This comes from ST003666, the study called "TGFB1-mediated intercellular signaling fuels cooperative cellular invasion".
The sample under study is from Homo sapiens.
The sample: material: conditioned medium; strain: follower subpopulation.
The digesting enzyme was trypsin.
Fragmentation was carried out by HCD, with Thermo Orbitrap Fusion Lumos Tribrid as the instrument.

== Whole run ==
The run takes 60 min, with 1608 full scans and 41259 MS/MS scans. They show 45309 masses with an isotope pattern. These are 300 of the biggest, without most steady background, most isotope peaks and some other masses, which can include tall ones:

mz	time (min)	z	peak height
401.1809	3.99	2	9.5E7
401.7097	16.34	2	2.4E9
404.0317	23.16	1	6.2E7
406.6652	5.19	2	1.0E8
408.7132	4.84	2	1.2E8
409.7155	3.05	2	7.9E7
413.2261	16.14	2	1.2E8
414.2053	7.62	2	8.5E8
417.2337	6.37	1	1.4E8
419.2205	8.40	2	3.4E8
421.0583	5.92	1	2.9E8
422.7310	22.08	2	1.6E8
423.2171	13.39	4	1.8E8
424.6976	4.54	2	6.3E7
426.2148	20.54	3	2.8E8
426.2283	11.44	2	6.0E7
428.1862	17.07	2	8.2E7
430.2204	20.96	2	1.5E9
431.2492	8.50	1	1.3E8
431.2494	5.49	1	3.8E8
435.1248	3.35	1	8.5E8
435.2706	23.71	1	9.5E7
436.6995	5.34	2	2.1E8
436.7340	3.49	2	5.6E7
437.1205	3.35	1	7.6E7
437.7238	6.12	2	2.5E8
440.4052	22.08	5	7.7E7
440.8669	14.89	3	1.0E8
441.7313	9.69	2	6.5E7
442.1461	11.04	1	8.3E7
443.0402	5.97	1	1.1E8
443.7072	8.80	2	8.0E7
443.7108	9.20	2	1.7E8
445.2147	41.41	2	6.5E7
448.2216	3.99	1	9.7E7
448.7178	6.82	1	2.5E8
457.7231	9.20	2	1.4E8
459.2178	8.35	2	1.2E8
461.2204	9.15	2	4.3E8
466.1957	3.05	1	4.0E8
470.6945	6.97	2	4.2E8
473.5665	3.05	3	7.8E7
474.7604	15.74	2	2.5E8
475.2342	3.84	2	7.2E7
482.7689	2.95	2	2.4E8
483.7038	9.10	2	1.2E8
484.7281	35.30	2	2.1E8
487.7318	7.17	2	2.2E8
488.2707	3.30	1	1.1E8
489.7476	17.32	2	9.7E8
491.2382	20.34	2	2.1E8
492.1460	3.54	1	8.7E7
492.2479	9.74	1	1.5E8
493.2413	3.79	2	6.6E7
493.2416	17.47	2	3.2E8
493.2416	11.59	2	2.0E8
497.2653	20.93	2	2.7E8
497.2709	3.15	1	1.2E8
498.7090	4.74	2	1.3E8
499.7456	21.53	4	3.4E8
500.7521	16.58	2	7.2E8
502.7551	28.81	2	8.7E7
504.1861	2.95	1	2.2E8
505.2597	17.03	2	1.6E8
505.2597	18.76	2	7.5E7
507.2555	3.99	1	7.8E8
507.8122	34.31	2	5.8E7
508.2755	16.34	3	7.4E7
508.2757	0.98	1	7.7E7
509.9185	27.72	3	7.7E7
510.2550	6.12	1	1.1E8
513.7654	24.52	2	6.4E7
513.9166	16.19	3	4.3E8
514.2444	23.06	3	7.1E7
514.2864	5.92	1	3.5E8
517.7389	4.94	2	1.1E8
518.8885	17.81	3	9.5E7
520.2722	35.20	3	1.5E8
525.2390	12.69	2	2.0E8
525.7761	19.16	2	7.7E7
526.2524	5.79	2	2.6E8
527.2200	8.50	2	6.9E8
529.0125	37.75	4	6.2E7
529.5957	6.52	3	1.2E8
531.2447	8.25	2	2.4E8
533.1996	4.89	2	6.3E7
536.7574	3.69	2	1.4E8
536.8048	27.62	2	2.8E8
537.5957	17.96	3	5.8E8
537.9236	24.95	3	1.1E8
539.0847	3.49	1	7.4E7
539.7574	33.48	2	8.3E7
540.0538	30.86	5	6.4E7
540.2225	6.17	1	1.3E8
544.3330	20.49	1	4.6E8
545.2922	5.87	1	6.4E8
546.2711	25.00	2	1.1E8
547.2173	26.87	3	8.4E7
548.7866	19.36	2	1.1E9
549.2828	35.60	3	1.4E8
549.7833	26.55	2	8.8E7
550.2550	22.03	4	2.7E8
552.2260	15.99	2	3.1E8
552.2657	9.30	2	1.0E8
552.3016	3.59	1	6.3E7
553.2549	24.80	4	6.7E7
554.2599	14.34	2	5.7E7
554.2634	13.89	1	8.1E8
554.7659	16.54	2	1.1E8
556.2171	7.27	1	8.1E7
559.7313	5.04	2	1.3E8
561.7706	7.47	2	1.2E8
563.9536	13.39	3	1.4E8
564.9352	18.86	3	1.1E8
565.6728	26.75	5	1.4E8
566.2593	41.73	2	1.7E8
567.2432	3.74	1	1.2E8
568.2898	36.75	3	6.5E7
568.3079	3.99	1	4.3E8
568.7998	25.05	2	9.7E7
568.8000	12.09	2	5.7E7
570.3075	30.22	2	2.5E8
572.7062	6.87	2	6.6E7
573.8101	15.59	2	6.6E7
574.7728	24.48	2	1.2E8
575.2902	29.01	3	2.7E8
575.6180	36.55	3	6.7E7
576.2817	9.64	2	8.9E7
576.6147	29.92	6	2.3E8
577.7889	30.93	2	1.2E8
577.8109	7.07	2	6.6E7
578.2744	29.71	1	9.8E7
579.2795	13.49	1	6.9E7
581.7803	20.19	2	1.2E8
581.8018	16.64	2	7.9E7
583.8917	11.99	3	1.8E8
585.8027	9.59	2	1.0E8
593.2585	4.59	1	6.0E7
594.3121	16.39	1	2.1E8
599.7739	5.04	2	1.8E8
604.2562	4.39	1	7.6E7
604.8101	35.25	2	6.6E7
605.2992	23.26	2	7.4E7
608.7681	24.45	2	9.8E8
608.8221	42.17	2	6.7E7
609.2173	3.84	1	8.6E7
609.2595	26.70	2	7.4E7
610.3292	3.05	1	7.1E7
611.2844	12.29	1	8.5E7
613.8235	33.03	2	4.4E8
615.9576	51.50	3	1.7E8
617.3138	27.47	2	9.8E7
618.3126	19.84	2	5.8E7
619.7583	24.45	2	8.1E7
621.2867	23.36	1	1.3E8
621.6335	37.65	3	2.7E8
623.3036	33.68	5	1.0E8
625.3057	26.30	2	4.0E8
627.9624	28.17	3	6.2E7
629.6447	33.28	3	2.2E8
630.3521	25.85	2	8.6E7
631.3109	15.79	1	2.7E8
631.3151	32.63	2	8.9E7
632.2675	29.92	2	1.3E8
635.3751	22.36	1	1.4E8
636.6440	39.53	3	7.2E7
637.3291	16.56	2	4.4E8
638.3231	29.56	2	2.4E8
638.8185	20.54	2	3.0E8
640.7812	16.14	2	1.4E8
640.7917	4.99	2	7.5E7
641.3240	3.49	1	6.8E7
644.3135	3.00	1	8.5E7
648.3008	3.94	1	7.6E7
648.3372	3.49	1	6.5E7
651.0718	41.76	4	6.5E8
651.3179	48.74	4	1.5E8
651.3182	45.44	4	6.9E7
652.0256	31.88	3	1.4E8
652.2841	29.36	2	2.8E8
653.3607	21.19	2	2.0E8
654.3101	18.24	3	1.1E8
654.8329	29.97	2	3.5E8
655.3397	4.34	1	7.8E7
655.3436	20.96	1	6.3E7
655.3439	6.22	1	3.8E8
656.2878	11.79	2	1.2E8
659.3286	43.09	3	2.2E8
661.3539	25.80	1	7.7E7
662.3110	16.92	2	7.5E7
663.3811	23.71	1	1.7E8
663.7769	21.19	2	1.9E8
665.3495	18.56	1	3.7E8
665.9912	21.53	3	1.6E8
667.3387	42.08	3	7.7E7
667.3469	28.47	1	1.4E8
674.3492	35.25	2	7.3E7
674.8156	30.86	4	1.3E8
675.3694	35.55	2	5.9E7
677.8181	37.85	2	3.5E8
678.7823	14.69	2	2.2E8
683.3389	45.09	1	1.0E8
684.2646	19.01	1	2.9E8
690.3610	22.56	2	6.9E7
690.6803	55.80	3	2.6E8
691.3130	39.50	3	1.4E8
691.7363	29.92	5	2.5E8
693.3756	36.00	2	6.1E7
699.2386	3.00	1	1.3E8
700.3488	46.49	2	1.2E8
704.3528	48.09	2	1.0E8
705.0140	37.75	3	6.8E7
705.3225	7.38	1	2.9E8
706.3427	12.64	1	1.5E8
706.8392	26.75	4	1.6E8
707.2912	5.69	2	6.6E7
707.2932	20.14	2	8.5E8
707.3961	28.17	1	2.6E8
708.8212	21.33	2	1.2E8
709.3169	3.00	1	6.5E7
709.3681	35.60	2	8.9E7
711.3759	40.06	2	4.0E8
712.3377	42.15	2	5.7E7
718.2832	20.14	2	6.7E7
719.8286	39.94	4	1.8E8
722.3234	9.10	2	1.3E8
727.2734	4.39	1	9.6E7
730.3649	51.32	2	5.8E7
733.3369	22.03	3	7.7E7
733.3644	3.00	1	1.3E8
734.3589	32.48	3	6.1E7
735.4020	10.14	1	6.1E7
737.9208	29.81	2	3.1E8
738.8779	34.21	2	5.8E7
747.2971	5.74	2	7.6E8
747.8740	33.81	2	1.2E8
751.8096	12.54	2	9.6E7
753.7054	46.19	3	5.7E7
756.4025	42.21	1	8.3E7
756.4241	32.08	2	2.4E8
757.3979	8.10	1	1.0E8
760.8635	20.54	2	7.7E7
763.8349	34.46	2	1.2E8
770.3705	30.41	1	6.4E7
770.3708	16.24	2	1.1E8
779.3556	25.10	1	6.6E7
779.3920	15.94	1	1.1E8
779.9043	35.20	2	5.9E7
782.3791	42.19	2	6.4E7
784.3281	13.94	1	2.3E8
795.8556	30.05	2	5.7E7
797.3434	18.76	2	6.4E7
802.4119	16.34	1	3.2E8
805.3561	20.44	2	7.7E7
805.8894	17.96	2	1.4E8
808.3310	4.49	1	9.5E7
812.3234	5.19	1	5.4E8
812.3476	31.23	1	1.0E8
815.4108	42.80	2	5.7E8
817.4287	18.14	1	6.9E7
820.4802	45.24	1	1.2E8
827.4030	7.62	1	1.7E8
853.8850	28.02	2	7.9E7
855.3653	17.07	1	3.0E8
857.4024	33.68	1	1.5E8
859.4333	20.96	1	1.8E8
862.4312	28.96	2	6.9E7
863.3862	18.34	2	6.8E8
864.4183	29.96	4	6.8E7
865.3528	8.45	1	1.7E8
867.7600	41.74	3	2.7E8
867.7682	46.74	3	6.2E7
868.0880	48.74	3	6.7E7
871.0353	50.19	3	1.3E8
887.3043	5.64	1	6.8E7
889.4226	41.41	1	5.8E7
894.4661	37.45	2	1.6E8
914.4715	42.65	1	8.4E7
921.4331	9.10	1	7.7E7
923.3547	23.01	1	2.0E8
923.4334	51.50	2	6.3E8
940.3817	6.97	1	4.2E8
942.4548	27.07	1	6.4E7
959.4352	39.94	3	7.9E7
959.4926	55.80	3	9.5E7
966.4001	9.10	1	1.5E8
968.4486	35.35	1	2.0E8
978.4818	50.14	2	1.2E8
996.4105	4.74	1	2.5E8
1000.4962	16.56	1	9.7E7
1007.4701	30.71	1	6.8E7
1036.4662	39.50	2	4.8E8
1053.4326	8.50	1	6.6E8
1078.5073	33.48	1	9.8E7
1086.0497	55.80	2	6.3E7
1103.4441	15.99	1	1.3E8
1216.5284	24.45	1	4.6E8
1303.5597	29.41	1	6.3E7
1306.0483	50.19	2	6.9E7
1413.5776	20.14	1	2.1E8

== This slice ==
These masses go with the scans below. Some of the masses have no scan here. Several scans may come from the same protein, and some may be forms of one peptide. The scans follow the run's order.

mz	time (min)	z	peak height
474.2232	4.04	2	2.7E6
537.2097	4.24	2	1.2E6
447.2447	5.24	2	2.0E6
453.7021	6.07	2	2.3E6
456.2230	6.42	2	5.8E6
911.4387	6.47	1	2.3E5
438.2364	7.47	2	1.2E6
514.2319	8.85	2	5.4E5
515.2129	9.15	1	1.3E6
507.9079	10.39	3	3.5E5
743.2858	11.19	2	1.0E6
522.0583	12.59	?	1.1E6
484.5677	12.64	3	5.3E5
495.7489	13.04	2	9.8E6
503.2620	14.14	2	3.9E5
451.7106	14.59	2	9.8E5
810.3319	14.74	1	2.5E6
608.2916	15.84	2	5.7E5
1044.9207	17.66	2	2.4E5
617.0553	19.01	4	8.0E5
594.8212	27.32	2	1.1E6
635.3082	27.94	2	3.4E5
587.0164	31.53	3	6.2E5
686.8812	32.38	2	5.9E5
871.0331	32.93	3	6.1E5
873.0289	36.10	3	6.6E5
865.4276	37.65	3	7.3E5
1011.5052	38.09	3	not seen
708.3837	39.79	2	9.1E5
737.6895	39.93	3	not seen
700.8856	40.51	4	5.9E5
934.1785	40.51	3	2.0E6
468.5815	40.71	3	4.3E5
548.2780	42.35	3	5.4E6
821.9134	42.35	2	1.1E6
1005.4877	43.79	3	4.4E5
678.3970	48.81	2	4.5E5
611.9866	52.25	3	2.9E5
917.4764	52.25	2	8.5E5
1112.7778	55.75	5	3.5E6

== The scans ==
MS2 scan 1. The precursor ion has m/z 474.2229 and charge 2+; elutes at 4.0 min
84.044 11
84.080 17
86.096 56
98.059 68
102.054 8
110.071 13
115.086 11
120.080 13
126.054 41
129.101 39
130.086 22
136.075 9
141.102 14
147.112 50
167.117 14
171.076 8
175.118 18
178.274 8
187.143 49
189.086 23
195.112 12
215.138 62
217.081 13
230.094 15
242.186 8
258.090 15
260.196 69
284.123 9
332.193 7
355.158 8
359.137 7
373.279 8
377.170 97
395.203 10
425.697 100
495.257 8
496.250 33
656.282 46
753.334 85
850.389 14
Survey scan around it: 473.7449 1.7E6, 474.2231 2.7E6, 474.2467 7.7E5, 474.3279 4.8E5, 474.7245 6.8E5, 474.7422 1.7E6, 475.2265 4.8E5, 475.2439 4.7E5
Assigned peaks:
- imm(Y), 136.075
- a2, 167.117
- y1, 175.118
- b2, 195.112
- internal PC[Carbamidomethyl]T, 359.137
- y6++, 377.170
- y3, 395.203
- y7++, 425.697
- y4, 496.250
- y5, 656.282
- y6, 753.334
- y7, 850.389
ID: PPPC[Carbamidomethyl]TYGR
Confidence in the match: confident, 99%
Protein: Latent-transforming growth factor beta-binding protein 4 (LTBP4, Q8N2S1)

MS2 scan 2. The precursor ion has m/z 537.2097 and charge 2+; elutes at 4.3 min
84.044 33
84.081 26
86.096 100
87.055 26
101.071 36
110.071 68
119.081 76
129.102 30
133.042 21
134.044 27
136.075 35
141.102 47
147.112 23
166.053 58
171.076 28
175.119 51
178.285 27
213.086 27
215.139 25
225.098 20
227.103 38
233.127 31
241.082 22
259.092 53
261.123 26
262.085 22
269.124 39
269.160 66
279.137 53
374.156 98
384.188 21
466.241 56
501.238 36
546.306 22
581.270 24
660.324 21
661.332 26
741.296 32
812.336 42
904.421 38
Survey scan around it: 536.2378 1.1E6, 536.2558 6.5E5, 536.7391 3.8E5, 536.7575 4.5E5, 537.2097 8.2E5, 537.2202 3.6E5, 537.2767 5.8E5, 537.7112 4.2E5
Assigned peaks:
- imm(C(cam)), 133.042
- y1, 175.119
- b2, 262.085
- y4, 466.241
- y5, 581.270
- y6, 741.296
- y7, 812.336
ID: TC[Carbamidomethyl]AC[Carbamidomethyl]DSGFR
Confidence in the match: probable, 90%
Protein: Latent-transforming growth factor beta-binding protein 4 (LTBP4, Q8N2S1)

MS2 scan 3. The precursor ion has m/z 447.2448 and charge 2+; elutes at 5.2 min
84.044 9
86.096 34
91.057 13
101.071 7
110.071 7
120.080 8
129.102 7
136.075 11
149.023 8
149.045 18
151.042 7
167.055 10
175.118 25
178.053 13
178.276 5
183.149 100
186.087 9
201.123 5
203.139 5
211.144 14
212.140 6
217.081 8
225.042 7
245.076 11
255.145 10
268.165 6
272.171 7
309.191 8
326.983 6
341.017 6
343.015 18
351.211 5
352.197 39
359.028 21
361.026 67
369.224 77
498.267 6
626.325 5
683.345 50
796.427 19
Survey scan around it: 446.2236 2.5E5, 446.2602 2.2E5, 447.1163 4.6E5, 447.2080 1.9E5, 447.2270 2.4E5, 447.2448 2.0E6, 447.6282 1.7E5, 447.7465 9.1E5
Assigned peaks:
- imm(E-H2O), 84.044
- imm(L/I), 86.096
- imm(Q), 101.071
- y1, 175.118
- a2, 183.149
- internal GQ, 186.087
- b2, 211.144
- y2-NH3, 255.145
- b3, 268.165
- y2, 272.171
- y3-H2O, 351.211
- y3-NH3, 352.197
- y3, 369.224
- y4, 498.267
- y5, 626.325
- y6, 683.345
- y7, 796.427
ID: PLGQEPPR
Confidence in the match: confident, 99%
Protein: Latent-transforming growth factor beta-binding protein 4 (LTBP4, Q8N2S1)

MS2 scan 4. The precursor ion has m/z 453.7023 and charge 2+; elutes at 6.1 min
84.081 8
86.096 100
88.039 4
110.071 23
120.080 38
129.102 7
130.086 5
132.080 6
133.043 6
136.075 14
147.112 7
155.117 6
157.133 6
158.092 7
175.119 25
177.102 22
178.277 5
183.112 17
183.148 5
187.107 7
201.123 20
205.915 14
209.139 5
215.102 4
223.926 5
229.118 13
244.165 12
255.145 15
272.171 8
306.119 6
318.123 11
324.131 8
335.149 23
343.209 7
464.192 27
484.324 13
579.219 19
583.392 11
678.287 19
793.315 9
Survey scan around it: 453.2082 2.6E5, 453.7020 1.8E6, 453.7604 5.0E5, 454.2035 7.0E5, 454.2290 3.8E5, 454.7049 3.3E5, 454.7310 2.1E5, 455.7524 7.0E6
Assigned peaks:
- imm(L/I), 86.096
- imm(D), 88.039
- imm(C(cam)), 133.043
- y1-NH3, 158.092
- y1, 175.119
- internal DV-CO, 187.107
- a2, 201.123
- internal DV, 215.102
- b2, 229.118
- y2-NH3, 318.123
- y2, 335.149
- y3, 464.192
- y4, 579.219
- y5, 678.287
- y6, 793.315
ID: IDVDEC[Carbamidomethyl]R
Confidence in the match: possible, 50%
Could also be: LDVDEC[Carbamidomethyl]R [possible, 50%]
Mass alone cannot separate the I and L versions.
Protein: Latent-transforming growth factor beta-binding protein 4 (LTBP4, Q8N2S1)

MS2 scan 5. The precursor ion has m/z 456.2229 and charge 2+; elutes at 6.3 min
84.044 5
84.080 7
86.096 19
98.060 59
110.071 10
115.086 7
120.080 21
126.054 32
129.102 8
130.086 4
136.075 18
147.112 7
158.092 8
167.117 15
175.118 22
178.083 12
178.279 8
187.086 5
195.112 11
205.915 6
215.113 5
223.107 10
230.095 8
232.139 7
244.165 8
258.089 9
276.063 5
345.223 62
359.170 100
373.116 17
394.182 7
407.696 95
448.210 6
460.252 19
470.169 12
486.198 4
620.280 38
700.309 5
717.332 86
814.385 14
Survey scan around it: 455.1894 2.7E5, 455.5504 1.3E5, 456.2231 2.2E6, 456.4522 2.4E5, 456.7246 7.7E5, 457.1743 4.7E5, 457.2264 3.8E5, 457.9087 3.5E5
Assigned peaks:
- imm(L/I), 86.096
- y1-NH3, 158.092
- a2, 167.117
- y1, 175.118
- b2, 195.112
- y2-NH3, 215.113
- internal PC[Carbamidomethyl]-CO, 230.095
- y2, 232.139
- internal PC[Carbamidomethyl], 258.089
- internal C[Carbamidomethyl]D, 276.063
- y3, 345.223
- y6++, 359.170
- internal PC[Carbamidomethyl]D, 373.116
- y7++, 407.696
- y4, 460.252
- internal PPC[Carbamidomethyl]D, 470.169
- internal PC[Carbamidomethyl]DL, 486.198
- y5, 620.280
- y6-NH3, 700.309
- y6, 717.332
- y7, 814.385
ID: PPPC[Carbamidomethyl]DLGR
Confidence in the match: confident, 99%
Protein: Latent-transforming growth factor beta-binding protein 4 (LTBP4, Q8N2S1)

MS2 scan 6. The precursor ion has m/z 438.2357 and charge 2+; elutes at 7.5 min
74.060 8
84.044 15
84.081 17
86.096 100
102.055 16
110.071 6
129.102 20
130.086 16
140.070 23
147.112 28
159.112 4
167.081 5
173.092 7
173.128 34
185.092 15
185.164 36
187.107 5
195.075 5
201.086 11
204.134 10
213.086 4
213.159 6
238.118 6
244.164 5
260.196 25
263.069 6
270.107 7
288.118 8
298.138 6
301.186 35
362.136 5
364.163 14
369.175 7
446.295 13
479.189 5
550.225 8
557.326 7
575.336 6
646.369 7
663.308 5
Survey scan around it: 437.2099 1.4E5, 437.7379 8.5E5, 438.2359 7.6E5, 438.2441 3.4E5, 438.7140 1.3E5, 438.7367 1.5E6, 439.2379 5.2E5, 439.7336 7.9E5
Assigned peaks:
- imm(K-NH3), 84.081
- imm(L/I), 86.096
- y1-H2O, 129.102
- y1-NH3, 130.086
- y1, 147.112
- a2, 185.164
- y2-NH3, 187.107
- y2, 204.134
- b2, 213.159
- y3, 364.163
- y4, 479.189
- y5, 550.225
- y6, 663.308
ID: VIIADC[Carbamidomethyl]GK
Confidence in the match: confident, 99%
Protein: Peptidyl-prolyl cis-trans isomerase B (PPIB, P23284)

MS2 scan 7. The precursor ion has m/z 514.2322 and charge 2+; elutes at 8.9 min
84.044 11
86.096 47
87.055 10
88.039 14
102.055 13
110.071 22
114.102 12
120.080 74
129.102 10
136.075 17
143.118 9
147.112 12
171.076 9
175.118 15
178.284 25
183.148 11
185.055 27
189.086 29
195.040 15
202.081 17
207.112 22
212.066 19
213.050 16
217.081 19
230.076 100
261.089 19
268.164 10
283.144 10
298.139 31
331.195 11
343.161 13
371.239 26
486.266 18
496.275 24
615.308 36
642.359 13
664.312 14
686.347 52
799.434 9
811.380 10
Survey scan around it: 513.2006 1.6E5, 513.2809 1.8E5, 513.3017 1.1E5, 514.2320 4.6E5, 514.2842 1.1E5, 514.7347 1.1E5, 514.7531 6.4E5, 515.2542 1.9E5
Assigned peaks:
- imm(E-H2O), 84.044
- imm(N), 87.055
- imm(E), 102.055
- imm(F), 120.080
- y1, 175.118
- a2, 189.086
- b2, 217.081
- y5, 664.312
- y6, 811.380
ID: SEFNNNFR
Confidence in the match: possible, 45%
Protein: CD63 antigen (CD63, P08962), if the peptide is right

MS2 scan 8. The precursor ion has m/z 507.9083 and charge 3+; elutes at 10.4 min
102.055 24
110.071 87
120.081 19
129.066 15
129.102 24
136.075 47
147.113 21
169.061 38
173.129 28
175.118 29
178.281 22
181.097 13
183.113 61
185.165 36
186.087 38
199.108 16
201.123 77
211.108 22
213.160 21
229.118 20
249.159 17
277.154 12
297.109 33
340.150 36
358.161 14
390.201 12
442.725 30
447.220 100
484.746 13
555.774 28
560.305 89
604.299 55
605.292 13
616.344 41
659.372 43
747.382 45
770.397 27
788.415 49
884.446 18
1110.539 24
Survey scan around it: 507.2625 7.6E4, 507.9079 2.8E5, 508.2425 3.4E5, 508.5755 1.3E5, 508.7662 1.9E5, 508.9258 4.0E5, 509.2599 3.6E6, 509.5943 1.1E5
Assigned peaks:
- imm(E), 102.055
- imm(H), 110.071
- b2-NH3, 169.061
- y1, 175.118
- b2, 186.087
- y7++, 442.725
- y9++, 555.774
- y10++, 604.299
- y5, 616.344
- y6, 747.382
- y7, 884.446
- y9, 1110.539
ID: GQEPPEHMAELQR
Confidence in the match: confident, 99%
Protein: Sulfhydryl oxidase 1 (QSOX1, O00391)

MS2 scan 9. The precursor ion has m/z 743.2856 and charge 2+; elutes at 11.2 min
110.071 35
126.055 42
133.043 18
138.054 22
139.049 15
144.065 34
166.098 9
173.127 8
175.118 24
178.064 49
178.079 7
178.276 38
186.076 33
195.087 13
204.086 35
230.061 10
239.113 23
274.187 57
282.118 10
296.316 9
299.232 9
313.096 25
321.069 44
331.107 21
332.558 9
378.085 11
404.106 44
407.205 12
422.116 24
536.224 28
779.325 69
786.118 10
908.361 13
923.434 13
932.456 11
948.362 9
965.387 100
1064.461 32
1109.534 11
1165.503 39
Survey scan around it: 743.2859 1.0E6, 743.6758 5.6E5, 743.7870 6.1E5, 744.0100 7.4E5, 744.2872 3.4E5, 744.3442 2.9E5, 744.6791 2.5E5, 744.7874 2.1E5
Assigned peaks:
- a1, 133.043
- y1, 175.118
- b2, 321.069
- b3-H2O, 404.106
- b3, 422.116
- y5, 536.224
- y7, 779.325
- y8, 908.361
- y9-NH3, 948.362
- y9, 965.387
- y10, 1064.461
- y11, 1165.503
ID: C[Carbamidomethyl]C[Carbamidomethyl]TVGEGWGSGC[Carbamidomethyl]R
Confidence in the match: confident, 99%
Protein: Latent-transforming growth factor beta-binding protein 4 (LTBP4, Q8N2S1)

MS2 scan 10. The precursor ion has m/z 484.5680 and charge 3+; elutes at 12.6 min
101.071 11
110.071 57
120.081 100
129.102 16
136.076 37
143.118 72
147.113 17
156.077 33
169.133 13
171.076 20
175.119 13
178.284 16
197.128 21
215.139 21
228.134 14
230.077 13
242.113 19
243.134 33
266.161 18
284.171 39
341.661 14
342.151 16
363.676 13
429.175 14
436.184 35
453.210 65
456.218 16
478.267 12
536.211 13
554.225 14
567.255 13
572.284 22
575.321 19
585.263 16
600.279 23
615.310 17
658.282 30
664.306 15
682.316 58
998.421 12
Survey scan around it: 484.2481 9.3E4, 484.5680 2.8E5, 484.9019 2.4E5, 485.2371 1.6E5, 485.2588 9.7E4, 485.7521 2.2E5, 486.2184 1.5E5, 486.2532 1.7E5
Assigned peaks:
- imm(H), 110.071
- imm(F), 120.081
- y1-H2O, 129.102
- a2, 143.118
- y1, 147.113
- internal PGS, 242.113
- y2-H2O, 266.161
- y2, 284.171
- y6++, 341.661
- internal PPGSN, 453.210
- y4, 456.218
- internal PEGDH, 536.211
- y5-H2O, 567.255
- y5, 585.263
- internal PPGSNF, 600.279
- y6-H2O, 664.306
- y6, 682.316
ID: GLPPGSNFPEGDHK
Confidence in the match: probable, 90%
Protein: Sushi repeat-containing protein SRPX (SRPX, P78539)

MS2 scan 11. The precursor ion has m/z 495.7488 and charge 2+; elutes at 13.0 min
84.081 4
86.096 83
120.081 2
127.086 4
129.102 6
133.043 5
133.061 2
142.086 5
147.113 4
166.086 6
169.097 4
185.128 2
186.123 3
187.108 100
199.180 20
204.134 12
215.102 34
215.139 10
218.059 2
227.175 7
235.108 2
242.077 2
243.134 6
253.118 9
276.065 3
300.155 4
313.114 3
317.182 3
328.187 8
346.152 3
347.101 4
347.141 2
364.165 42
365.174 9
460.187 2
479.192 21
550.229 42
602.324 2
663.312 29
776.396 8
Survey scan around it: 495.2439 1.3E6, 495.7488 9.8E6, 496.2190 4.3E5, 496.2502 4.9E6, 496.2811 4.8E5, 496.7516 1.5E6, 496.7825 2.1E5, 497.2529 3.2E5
Relative to scan 6, this peptide measures about 115.03 Da heavier. Shared peaks include scan 6's y1, y2, y3, y4, y5 and y6. Shifted by that mass: scan 6's b2 to 328.187 (b3 here).
Assigned peaks:
- imm(K-NH3), 84.081
- imm(L/I), 86.096
- y1-H2O, 129.102
- imm(C(cam)), 133.043
- y1, 147.113
- internal IA, 185.128
- y2-H2O, 186.123
- a2, 187.108
- internal II-CO, 199.180
- y2, 204.134
- b2, 215.102
- internal C[Carbamidomethyl]G, 218.059
- internal II, 227.175
- internal DC[Carbamidomethyl], 276.065
- internal IAD, 300.155
- b3, 328.187
- y3-H2O, 346.152
- internal ADC[Carbamidomethyl], 347.101
- y3-NH3, 347.141
- y3, 364.165
- internal IADC[Carbamidomethyl], 460.187
- y4, 479.192
- y5, 550.229
- y6, 663.312
- y7, 776.396
ID: DVIIADC[Carbamidomethyl]GK
Confidence in the match: confident, 99%
Protein: Peptidyl-prolyl cis-trans isomerase B (PPIB, P23284)

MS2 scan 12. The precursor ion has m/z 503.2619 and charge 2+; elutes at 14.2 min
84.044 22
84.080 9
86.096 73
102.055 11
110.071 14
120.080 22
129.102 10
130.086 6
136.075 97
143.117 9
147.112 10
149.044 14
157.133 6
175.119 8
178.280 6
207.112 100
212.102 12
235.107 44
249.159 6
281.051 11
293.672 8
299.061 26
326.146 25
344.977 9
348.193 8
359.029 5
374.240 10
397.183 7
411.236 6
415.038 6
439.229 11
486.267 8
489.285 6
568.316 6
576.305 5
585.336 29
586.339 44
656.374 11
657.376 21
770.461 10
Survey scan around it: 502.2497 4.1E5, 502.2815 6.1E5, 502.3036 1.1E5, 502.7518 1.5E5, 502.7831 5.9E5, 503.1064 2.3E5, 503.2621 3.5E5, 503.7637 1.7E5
Assigned peaks:
- imm(Q-NH3), 84.044
- imm(K-NH3), 84.080
- imm(L/I), 86.096
- imm(F), 120.080
- y1-H2O, 129.102
- y1-NH3, 130.086
- y1, 147.112
- y4, 486.267
ID: IFQMPQNK
Confidence in the match: unlikely, 35%
Protein: Ras GTPase-activating-like protein IQGAP1 (IQGAP1, P46940) (or a close relative), if the peptide is right

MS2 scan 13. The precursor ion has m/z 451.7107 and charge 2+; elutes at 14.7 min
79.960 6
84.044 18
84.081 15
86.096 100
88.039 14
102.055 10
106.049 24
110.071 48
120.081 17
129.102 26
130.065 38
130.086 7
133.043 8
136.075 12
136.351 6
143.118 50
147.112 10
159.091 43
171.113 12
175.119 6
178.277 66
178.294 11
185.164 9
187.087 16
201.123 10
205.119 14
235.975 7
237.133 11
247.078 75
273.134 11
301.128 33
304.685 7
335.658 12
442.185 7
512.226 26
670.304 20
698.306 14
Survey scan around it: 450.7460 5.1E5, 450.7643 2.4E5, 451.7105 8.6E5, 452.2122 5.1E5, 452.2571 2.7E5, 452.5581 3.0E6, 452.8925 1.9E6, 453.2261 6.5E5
Assigned peaks:
- y1-H2O, 88.039
- y1, 106.049
- imm(H), 110.071
- imm(Y), 136.075
- imm(W), 159.091
- y2, 205.119
- a2, 273.134
- b2, 301.128
- b5, 512.226
- b6, 698.306
ID: HYGPGWVS
Confidence in the match: probable, 95%
Protein: Peptidyl-prolyl cis-trans isomerase B (PPIB, P23284)

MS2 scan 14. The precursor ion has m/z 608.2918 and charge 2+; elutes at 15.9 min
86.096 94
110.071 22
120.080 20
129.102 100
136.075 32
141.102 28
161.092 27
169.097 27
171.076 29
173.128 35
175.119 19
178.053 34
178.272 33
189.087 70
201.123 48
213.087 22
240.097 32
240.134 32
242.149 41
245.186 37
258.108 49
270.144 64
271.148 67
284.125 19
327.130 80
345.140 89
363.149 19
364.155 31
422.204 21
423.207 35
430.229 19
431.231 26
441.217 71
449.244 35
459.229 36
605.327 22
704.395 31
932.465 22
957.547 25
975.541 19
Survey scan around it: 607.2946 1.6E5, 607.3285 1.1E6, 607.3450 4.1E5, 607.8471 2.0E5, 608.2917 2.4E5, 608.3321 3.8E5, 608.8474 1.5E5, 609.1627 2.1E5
Assigned peaks: nothing assigned
ID: no reliable match

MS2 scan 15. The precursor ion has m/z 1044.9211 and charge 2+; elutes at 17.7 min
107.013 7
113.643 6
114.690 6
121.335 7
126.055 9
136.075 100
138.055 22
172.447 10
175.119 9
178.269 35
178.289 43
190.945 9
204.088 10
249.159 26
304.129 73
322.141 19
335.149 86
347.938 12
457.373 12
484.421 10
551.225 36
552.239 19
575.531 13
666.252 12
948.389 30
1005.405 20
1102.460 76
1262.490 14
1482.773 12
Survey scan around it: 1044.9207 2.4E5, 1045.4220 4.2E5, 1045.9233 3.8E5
Assigned peaks:
- imm(Y), 136.075
- y1, 175.119
- b3-H2O, 304.129
- b3, 322.141
- y2, 335.149
- y4, 551.225
- internal PGPGQD, 552.239
- y5, 666.252
- y8, 948.389
- y9, 1005.405
- y10, 1102.460
- y11, 1262.490
ID: GTYLYNDC[Carbamidomethyl]PGPGQDTDC[Carbamidomethyl]R
Confidence in the match: confident, 99%
Protein: Tumor necrosis factor receptor superfamily member 1A (TNFRSF1A, P19438)

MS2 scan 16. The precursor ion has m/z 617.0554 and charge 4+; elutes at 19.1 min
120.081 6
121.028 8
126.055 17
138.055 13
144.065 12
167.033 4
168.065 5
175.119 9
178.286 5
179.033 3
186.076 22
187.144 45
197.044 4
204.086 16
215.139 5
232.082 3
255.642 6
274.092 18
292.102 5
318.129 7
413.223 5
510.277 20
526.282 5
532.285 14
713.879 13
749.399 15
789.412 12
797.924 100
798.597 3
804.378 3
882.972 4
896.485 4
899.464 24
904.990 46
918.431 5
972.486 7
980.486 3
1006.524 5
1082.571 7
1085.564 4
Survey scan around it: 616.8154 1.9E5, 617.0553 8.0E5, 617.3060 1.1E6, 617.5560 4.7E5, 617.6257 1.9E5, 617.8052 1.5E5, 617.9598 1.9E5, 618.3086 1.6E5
Assigned peaks:
- imm(F), 120.081
- oxonium HexNAc fragment, 138.055
- oxonium HexNAc fragment, 144.065
- oxonium HexNAc-2H2O, 168.065
- y1, 175.119
- oxonium HexNAc-H2O, 186.076
- a2, 187.144
- oxonium HexNAc, 204.086
- b2, 215.139
- y4++, 255.642
- oxonium NeuAc-H2O, 274.092
- oxonium NeuAc, 292.102
- y3, 413.223
- y4, 510.277
- y15+++, 532.285
- y13++, 713.879
- b15++, 749.399
- y15-NH3++, 789.412
- y15++, 797.924
- Y0++, 904.990
- Y1++, 1006.524
- y10, 1082.571
ID: TLPATSRPSAGFLPTHR plus O-linked sugar of composition HexNAc1Hex1NeuAc1 (+656.228 Da), site not determined
Confidence in the match: probable, 90%
Protein: Latent-transforming growth factor beta-binding protein 4 (LTBP4, Q8N2S1)

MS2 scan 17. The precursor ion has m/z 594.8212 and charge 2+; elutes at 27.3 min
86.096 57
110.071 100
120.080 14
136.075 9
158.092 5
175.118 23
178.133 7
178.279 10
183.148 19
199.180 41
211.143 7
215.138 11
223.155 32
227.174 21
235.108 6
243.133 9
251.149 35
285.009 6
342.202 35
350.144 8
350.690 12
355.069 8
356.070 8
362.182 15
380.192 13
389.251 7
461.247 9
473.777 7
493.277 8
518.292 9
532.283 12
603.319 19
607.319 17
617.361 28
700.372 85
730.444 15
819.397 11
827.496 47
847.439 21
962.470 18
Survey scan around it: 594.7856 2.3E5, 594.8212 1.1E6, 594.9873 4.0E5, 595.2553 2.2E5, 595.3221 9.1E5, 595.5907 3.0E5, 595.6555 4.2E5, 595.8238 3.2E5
Assigned peaks:
- imm(L/I), 86.096
- imm(F), 120.080
- y1-NH3, 158.092
- y1, 175.118
- a2, 199.180
- b2, 227.174
- b3, 342.202
- y8++, 350.690
- y5, 461.247
- y6, 532.283
- y7, 603.319
- y8, 700.372
- y9, 847.439
- y10, 962.470
ID: ILDFPAAGSAAR
Confidence in the match: confident, 99%
Protein: Sulfhydryl oxidase 1 (QSOX1, O00391)

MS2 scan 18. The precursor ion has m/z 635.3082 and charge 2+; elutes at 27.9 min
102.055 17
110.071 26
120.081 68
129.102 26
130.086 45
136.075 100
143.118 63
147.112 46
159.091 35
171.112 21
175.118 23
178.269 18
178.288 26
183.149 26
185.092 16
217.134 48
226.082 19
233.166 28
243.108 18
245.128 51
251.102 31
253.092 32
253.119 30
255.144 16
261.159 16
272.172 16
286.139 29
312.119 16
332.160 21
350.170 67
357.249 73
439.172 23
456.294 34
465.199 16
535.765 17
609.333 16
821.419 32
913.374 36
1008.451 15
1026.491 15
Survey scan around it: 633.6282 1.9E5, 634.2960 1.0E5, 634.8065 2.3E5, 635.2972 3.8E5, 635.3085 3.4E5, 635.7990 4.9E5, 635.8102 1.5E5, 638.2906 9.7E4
Assigned peaks:
- imm(Y), 136.075
- a2, 143.118
- b2, 171.112
- y1, 175.118
- y2-NH3, 255.144
- y2, 272.172
- b3, 286.139
- y4, 456.294
- y7, 821.419
ID: GLDYSYDLAPR
Confidence in the match: confident, 99%
Protein: Phospholipase B-like 1 (PLBD1, Q6P4A8)

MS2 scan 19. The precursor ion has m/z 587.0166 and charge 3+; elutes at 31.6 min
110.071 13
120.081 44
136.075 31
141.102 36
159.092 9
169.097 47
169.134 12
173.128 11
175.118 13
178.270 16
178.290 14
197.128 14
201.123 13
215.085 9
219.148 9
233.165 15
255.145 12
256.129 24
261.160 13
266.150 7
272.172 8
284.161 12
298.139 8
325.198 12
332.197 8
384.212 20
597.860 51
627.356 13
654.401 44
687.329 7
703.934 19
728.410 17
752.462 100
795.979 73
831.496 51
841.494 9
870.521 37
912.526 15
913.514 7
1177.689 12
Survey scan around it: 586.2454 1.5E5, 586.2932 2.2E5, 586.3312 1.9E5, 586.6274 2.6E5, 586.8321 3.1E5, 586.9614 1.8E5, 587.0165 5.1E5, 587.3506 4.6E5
Assigned peaks:
- a2, 141.102
- b2, 169.097
- internal PV-CO, 169.134
- y1, 175.118
- internal PV, 197.128
- y2-NH3, 255.145
- b3, 256.129
- internal SPV-H2O, 266.150
- y2, 272.172
- internal SPV, 284.161
- internal PAR, 325.198
- y11++, 597.860
- y12++, 654.401
- y13++, 703.934
- y14++, 752.462
- y15++, 795.979
- y16++, 831.496
- y8, 870.521
- y11-NH3, 1177.689
ID: PASPVLPARPPPPPLPR
Confidence in the match: confident, 99%
Protein: Latent-transforming growth factor beta-binding protein 4 (LTBP4, Q8N2S1)

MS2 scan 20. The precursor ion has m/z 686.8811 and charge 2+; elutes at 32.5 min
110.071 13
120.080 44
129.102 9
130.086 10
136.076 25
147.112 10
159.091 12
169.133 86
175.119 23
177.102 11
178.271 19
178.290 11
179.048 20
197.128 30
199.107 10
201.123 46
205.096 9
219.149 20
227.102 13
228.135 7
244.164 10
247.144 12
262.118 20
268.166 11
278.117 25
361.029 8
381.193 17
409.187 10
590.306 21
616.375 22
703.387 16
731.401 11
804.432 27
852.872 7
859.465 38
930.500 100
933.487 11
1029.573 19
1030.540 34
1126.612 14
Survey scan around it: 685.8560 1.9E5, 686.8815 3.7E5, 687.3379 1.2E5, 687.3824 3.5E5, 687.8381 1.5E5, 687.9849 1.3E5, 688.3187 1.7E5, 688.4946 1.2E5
Assigned peaks:
- imm(F), 120.080
- y1, 175.119
- a2, 219.149
- internal VAG, 228.135
- b2, 247.144
- internal PVA, 268.166
- y5, 616.375
- y6, 731.401
- y8, 859.465
- y9, 930.500
- y10, 1029.573
- y11, 1126.612
ID: VFPVAGADVQTLR
Confidence in the match: confident, 99%
Protein: Sulfhydryl oxidase 1 (QSOX1, O00391)

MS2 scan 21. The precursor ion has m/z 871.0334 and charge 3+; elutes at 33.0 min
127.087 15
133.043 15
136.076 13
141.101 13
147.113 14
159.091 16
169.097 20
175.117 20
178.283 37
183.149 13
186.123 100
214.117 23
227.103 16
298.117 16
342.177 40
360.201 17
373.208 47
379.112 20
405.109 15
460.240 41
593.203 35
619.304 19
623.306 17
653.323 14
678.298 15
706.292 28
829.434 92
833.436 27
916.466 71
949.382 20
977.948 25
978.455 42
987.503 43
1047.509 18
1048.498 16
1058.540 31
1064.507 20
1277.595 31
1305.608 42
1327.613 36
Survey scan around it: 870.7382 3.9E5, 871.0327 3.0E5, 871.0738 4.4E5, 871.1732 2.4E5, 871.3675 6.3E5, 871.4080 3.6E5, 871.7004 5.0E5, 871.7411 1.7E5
Assigned peaks:
- imm(C(cam)), 133.043
- y1, 175.117
- y3, 360.201
- b3, 379.112
- internal EC[Carbamidomethyl]D, 405.109
- b5, 593.203
- y5, 619.304
- a6, 678.298
- b6, 706.292
- y7, 829.434
- y8, 916.466
- b8, 949.382
- y9, 987.503
- y10, 1058.540
ID: M[Oxidation]AC[Carbamidomethyl]VDINEC[Carbamidomethyl]DEAEAASPLC[Carbamidomethyl]VNAR
Confidence in the match: confident, 99%
Protein: Latent-transforming growth factor beta-binding protein 4 (LTBP4, Q8N2S1)

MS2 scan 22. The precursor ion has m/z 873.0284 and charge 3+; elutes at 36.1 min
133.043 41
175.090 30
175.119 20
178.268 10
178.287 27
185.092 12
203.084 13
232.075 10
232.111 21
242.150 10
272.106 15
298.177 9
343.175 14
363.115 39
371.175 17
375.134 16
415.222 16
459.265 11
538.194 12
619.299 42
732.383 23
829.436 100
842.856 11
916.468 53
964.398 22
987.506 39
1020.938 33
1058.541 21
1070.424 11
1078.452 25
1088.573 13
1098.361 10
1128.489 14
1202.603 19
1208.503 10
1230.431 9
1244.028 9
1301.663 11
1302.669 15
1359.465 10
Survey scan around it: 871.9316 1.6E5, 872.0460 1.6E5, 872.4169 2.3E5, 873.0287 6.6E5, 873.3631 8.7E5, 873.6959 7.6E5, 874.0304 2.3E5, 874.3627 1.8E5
Compared with scan 21, this peptide measures about 5.99 Da heavier. Shared peaks include that scan's y1, y5, y7, y8, y9 and y10.
Assigned peaks:
- imm(C(cam)), 133.043
- a2, 175.090
- y1, 175.119
- internal SP, 185.092
- b2, 203.084
- internal AC[Carbamidomethyl], 232.075
- internal SPL, 298.177
- y3-NH3, 343.175
- b3, 363.115
- internal PLC[Carbamidomethyl], 371.175
- internal C[Carbamidomethyl]VD, 375.134
- y7++, 415.222
- y4, 459.265
- y5, 619.299
- y6, 732.383
- y7, 829.436
- y15++, 842.856
- y8, 916.468
- y17++, 964.398
- y9, 987.506
- y18++, 1020.938
- y10, 1058.541
- y19++, 1078.452
- b10, 1230.431
- b11, 1359.465
ID: MAC[Carbamidomethyl]VDINEC[Carbamidomethyl]DEAEAASPLC[Carbamidomethyl]VNAR with a sodium ion in place of a proton (+21.982 Da) (unlocalised)
Confidence in the match: probable, 90%
Protein: Latent-transforming growth factor beta-binding protein 4 (LTBP4, Q8N2S1)

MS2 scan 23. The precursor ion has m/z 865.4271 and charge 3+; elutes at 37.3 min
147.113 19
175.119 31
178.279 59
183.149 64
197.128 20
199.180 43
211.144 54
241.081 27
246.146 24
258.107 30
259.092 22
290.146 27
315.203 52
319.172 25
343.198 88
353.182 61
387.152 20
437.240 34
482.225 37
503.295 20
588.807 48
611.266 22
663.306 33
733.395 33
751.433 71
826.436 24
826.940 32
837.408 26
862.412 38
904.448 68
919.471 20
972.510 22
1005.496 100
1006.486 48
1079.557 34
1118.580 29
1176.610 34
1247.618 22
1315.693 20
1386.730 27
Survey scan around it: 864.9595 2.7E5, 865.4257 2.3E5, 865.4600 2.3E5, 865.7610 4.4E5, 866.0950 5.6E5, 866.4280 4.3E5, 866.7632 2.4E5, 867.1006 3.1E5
Assigned peaks:
- y1, 147.113
- a2, 199.180
- y3, 315.203
- internal PPLE, 437.240
- y11++, 588.807
- y7, 751.433
- y10, 1079.557
- y11, 1176.610
ID: LIDALESHHDTWPPAC[Carbamidomethyl]PPLEPAK
Confidence in the match: possible, 60%
Protein: Sulfhydryl oxidase 1 (QSOX1, O00391), if the peptide is right

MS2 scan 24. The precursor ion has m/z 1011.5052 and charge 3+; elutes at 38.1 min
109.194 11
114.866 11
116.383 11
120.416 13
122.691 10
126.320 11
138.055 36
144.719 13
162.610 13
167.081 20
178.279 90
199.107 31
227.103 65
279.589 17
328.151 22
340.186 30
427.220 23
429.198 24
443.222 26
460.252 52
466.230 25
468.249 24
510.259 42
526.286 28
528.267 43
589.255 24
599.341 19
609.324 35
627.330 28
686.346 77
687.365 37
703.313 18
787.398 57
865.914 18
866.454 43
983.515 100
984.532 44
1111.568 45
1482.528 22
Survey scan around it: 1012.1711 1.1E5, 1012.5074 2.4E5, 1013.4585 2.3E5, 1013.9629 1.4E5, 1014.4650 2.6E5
Assigned peaks:
- b2, 199.107
- internal PE, 227.103
- b3, 328.151
- internal PEL, 340.186
- internal PETV, 427.220
- b4, 429.198
- y4-NH3, 443.222
- y4, 460.252
- internal PAAPE, 466.230
- b5-H2O, 510.259
- internal PETVV, 526.286
- b5, 528.267
- a6, 599.341
- b6-H2O, 609.324
- b6, 627.330
- y6, 686.346
- y7, 787.398
- b9, 866.454
- y9, 983.515
- y10, 1111.568
ID: TPETVVPAAPELQPSTSTDQPVTPEPTSR
Confidence in the match: probable, 90%
Protein: Mediator of DNA damage checkpoint protein 1 (MDC1, Q14676)

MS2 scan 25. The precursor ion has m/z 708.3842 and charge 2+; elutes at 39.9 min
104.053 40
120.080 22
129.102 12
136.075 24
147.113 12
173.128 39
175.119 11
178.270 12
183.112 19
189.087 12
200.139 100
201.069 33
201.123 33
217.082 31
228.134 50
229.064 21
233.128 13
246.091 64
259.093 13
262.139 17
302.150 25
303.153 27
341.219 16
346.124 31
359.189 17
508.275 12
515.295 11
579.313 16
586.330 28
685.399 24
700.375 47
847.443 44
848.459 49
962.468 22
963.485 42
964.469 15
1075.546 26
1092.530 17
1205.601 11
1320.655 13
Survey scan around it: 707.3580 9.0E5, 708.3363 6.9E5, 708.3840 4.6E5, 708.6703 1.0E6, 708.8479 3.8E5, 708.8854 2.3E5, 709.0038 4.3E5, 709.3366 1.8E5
Against scan 17, the neutral mass is about 227.13 Da heavier. Shared peaks include that scan's y1, y8, y9 and y10.
Assigned peaks:
- imm(F), 120.080
- y1, 175.119
- a2, 200.139
- b2, 228.134
- b3, 341.219
- y8, 700.375
- y9, 847.443
- y10, 962.468
- y11, 1075.546
ID: NIILDFPAAGSAAR
Confidence in the match: probable, 90%
Protein: Sulfhydryl oxidase 1 (QSOX1, O00391)

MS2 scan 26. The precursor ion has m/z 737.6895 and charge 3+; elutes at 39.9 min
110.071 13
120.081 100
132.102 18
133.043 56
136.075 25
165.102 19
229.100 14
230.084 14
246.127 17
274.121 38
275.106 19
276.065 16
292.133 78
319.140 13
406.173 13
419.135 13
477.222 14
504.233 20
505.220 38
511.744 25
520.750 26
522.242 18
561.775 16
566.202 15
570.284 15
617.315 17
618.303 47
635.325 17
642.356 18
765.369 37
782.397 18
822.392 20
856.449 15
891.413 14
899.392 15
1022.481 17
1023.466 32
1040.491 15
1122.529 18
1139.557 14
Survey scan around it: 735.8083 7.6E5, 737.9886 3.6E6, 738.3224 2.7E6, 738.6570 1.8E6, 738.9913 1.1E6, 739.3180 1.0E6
Assigned peaks:
- imm(H), 110.071
- imm(Y), 136.075
- y6, 642.356
- y8, 856.449
- b8, 899.392
ID: HPDADSLYVEEVDVGEIAPR
Confidence in the match: possible, 60%
Protein: Aminoacyl tRNA synthase complex-interacting multifunctional protein 1 (AIMP1, Q12904), if the peptide is right

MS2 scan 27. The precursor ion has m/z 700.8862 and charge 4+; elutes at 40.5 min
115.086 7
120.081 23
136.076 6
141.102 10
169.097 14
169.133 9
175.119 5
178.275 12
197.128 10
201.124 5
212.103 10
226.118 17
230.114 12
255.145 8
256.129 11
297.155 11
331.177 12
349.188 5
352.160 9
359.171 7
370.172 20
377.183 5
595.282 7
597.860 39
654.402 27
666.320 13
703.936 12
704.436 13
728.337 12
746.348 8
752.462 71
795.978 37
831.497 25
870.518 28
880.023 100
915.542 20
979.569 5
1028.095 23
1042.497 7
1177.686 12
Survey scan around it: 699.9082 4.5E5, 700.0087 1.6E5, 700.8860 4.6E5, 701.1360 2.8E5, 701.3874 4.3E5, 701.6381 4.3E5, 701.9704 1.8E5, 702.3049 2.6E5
Against scan 19, this peptide measures about 1041.49 Da heavier. The peaks in common include that scan's y1, y8, y11++, y12++, y13++, y14++, y15++ and y16++.
Assigned peaks:
- imm(F), 120.081
- internal AP-CO, 141.102
- internal AP, 169.097
- internal PV-CO, 169.133
- y1, 175.119
- internal PV, 197.128
- b3-H2O, 212.103
- internal QP, 226.118
- b3, 230.114
- y2-NH3, 255.145
- internal PAS, 256.129
- internal PQA, 297.155
- a4, 349.188
- b4-H2O, 359.171
- internal PGSQ, 370.172
- b4, 377.183
- internal PGSQPQ, 595.282
- y11++, 597.860
- y12++, 654.402
- y13++, 703.936
- y13++ iso1, 704.436
- b8-H2O, 728.337
- b8, 746.348
- y14++, 752.462
- y15++, 795.978
- y16++, 831.497
- y8, 870.518
- y17++, 880.023
- y18++, 915.542
- y19++, 979.569
- y20++, 1028.095
- b11, 1042.497
- y11-NH3, 1177.686
ID: AGTFPGSQPQAPASPVLPARPPPPPLPR
Confidence in the match: confident, 99%
Protein: Latent-transforming growth factor beta-binding protein 4 (LTBP4, Q8N2S1)

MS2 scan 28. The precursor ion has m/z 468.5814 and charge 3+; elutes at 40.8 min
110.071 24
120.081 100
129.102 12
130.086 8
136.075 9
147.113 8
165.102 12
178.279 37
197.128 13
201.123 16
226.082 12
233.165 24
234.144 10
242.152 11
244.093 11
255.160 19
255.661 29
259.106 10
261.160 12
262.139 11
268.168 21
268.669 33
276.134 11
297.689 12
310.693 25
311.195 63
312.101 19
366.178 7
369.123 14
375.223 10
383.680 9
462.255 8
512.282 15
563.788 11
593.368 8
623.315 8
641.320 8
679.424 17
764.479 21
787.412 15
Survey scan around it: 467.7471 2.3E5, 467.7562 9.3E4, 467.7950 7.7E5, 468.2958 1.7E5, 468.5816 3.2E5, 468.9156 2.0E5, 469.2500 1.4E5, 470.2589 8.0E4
Assigned peaks:
- imm(H), 110.071
- imm(F), 120.081
- y1-H2O, 129.102
- y1-NH3, 130.086
- y1, 147.113
- a2, 233.165
- b2, 261.160
- y2, 262.139
- internal HLD, 366.178
- y3, 375.223
- y4, 512.282
- y5-NH3, 623.315
- y6, 787.412
ID: LFQDIFQHLDK
Confidence in the match: confident, 99%
Protein: Multiple inositol polyphosphate phosphatase 1 (MINPP1, Q9UNW1)

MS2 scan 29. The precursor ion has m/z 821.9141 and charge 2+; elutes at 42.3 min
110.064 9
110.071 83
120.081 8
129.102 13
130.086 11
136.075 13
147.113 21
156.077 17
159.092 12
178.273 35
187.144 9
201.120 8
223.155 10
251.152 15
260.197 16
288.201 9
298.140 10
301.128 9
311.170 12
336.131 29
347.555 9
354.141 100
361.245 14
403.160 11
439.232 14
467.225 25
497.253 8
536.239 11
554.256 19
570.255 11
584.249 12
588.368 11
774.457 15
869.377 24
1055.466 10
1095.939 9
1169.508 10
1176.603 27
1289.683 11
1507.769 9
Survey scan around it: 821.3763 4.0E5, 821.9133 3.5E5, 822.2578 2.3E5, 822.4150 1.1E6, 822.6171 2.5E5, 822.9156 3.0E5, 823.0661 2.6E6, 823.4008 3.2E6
Assigned peaks:
- imm(H), 110.071
- y1-H2O, 129.102
- y1-NH3, 130.086
- y1, 147.113
- imm(W), 159.092
- internal HL-CO, 223.155
- internal HL, 251.152
- y2, 260.197
- internal WN, 301.128
- b3-H2O, 336.131
- b3, 354.141
- y3, 361.245
- internal SWE, 403.160
- a4, 439.232
- b4, 467.225
- b5, 554.256
- y5, 588.368
- y6, 774.457
- b7, 869.377
- b8, 1055.466
- b9, 1169.508
- y9, 1176.603
- y10, 1289.683
ID: TDHLSWEWNLTIK
Confidence in the match: confident, 99%
Protein: Rho GDP-dissociation inhibitor 1 (ARHGDIA, P52565)

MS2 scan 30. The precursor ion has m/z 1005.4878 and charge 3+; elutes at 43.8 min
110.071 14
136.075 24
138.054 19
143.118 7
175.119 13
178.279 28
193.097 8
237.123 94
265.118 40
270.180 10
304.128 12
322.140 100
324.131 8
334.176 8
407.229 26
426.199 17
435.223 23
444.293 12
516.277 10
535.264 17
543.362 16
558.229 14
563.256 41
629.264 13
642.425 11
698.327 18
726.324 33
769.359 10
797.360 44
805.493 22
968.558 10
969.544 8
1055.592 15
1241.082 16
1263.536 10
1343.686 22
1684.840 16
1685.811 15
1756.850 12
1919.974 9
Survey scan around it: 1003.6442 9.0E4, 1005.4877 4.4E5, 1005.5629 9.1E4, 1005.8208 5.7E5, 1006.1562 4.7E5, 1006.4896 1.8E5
Assigned peaks:
- imm(H), 110.071
- imm(Y), 136.075
- y1, 175.119
- a2, 237.123
- b2, 265.118
- internal GLV, 270.180
- b3-H2O, 304.128
- b3, 322.140
- internal GEH, 324.131
- internal YGL, 334.176
- a4, 407.229
- internal YYV, 426.199
- b4, 435.223
- y4, 444.293
- b5-H2O, 516.277
- y5, 543.362
- internal PAAGEH, 563.256
- y6, 642.425
- y7, 805.493
- y8, 968.558
- y9, 1055.592
- y23++, 1241.082
- y12, 1343.686
- y15, 1684.840
ID: TYGLVPAAGEHYAPEDSSNSYYVVAVVR
Confidence in the match: probable, 90%
Protein: Melanotransferrin (MELTF, P08582)

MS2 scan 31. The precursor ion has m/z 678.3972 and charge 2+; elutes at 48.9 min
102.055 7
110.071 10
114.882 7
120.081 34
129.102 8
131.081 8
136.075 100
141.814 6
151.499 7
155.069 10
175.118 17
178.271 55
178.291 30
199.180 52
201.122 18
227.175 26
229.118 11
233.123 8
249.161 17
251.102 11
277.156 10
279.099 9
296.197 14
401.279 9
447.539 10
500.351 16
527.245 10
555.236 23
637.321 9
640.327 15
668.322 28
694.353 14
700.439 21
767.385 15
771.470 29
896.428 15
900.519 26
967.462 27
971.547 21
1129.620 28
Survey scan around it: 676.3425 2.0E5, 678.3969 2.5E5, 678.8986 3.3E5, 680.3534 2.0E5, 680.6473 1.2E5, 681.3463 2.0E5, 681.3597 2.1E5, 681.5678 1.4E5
Assigned peaks:
- imm(E), 102.055
- y1, 175.118
- a2, 199.180
- b2, 227.175
- b3-H2O, 296.197
- y3, 401.279
- y4, 500.351
- y6, 700.439
- y7, 771.470
- y8, 900.519
- y9, 971.547
- y11, 1129.620
ID: LLSAAEAAEVILR
Confidence in the match: confident, 99%
Protein: T-complex protein 1 subunit beta (CCT2, P78371)

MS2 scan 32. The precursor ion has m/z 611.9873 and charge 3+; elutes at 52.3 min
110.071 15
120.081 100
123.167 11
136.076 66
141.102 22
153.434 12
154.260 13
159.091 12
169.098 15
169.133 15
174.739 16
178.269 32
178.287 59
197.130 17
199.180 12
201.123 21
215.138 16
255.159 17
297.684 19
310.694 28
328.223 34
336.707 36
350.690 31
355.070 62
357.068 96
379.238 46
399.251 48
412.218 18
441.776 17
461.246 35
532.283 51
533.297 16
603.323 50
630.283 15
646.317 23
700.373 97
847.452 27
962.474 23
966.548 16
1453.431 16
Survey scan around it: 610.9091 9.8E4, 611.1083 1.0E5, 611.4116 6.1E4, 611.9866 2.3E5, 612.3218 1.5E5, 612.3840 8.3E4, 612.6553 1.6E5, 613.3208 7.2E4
Against scan 25, this peptide measures about 418.19 Da heavier. The peaks in common include that scan's y8, y9 and y10. Shifted by that mass: scan 25's b2 to 646.317 (b6 here).
Assigned peaks:
- imm(F), 120.081
- y8++, 350.690
- internal PSNI, 412.218
- y5, 461.246
- y6, 532.283
- y7, 603.323
- b6, 646.317
- y8, 700.373
- y9, 847.452
- y10, 962.474
ID: FSPSNIILDFPAAGSAAR
Confidence in the match: probable, 90%
Protein: Sulfhydryl oxidase 1 (QSOX1, O00391)

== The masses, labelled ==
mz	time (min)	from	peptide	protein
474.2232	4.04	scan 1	PPPC[Carbamidomethyl]TYGR	LTBP4
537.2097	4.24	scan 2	TC[Carbamidomethyl]AC[Carbamidomethyl]DSGFR	LTBP4
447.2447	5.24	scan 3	PLGQEPPR	LTBP4
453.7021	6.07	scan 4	IDVDEC[Carbamidomethyl]R (I or L uncertain)	LTBP4
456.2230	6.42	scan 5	PPPC[Carbamidomethyl]DLGR	LTBP4
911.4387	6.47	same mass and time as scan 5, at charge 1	PPPC[Carbamidomethyl]DLGR	LTBP4
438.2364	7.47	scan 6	VIIADC[Carbamidomethyl]GK	PPIB
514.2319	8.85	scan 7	SEFNNNFR (only a guess)	CD63, if the peptide is right
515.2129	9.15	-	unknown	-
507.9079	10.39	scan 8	GQEPPEHMAELQR	QSOX1
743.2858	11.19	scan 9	C[Carbamidomethyl]C[Carbamidomethyl]TVGEGWGSGC[Carbamidomethyl]R	LTBP4
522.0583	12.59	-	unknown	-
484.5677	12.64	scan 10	GLPPGSNFPEGDHK	SRPX
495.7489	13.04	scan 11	DVIIADC[Carbamidomethyl]GK	PPIB
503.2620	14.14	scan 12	IFQMPQNK (only a guess)	IQGAP1 (or a close relative), if the peptide is right
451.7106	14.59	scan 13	HYGPGWVS	PPIB
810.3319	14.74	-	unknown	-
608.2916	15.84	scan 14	unknown	-
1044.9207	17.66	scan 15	GTYLYNDC[Carbamidomethyl]PGPGQDTDC[Carbamidomethyl]R	TNFRSF1A
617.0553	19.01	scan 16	TLPATSRPSAGFLPTHR and O-linked sugar of composition HexNAc1Hex1NeuAc1 (+656.228 Da), position not fixed by the fragments	LTBP4
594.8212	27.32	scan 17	ILDFPAAGSAAR	QSOX1
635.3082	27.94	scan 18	GLDYSYDLAPR	PLBD1
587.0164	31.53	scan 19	PASPVLPARPPPPPLPR	LTBP4
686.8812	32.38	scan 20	VFPVAGADVQTLR	QSOX1
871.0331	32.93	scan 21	M[Oxidation]AC[Carbamidomethyl]VDINEC[Carbamidomethyl]DEAEAASPLC[Carbamidomethyl]VNAR	LTBP4
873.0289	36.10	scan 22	MAC[Carbamidomethyl]VDINEC[Carbamidomethyl]DEAEAASPLC[Carbamidomethyl]VNAR and a sodium ion in place of a proton (+21.982 Da), position not fixed by the fragments	LTBP4
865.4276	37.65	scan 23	LIDALESHHDTWPPAC[Carbamidomethyl]PPLEPAK (uncertain)	QSOX1, if the peptide is right
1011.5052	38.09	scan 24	TPETVVPAAPELQPSTSTDQPVTPEPTSR	MDC1
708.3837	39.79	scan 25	NIILDFPAAGSAAR	QSOX1
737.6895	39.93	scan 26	HPDADSLYVEEVDVGEIAPR (uncertain)	AIMP1, if the peptide is right
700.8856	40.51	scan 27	AGTFPGSQPQAPASPVLPARPPPPPLPR	LTBP4
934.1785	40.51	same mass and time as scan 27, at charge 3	AGTFPGSQPQAPASPVLPARPPPPPLPR	LTBP4
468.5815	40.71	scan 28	LFQDIFQHLDK	MINPP1
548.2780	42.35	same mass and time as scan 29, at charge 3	TDHLSWEWNLTIK	ARHGDIA
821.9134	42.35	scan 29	TDHLSWEWNLTIK	ARHGDIA
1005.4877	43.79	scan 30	TYGLVPAAGEHYAPEDSSNSYYVVAVVR	MELTF
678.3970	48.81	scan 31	LLSAAEAAEVILR	CCT2
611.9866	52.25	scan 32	FSPSNIILDFPAAGSAAR	QSOX1
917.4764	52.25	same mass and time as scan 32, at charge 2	FSPSNIILDFPAAGSAAR	QSOX1
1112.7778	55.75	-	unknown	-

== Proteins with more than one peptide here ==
- Scans 1, 2, 3, 4, 5, 9, 16, 19, 21, 22 and 27: 10 peptides of Latent-transforming growth factor beta-binding protein 4 (LTBP4, Q8N2S1). These scans cover residues 478-485, 493-509, 569-577, 586-592, 637-644, 760-767, 1139-1166, 1207-1219 and 1570-1592 of its 1624 residues.
- Scans 6, 11 and 13: 3 peptides of Peptidyl-prolyl cis-trans isomerase B (PPIB, P23284). These scans cover residues 132-139 and 196-204 of its 216 residues.
- Scans 8, 17, 20, 25 and 32: 5 peptides of Sulfhydryl oxidase 1 (QSOX1, O00391). These scans cover residues 135-147, 535-552 and 618-630 of its 747 residues. Scan 23 may belong here too.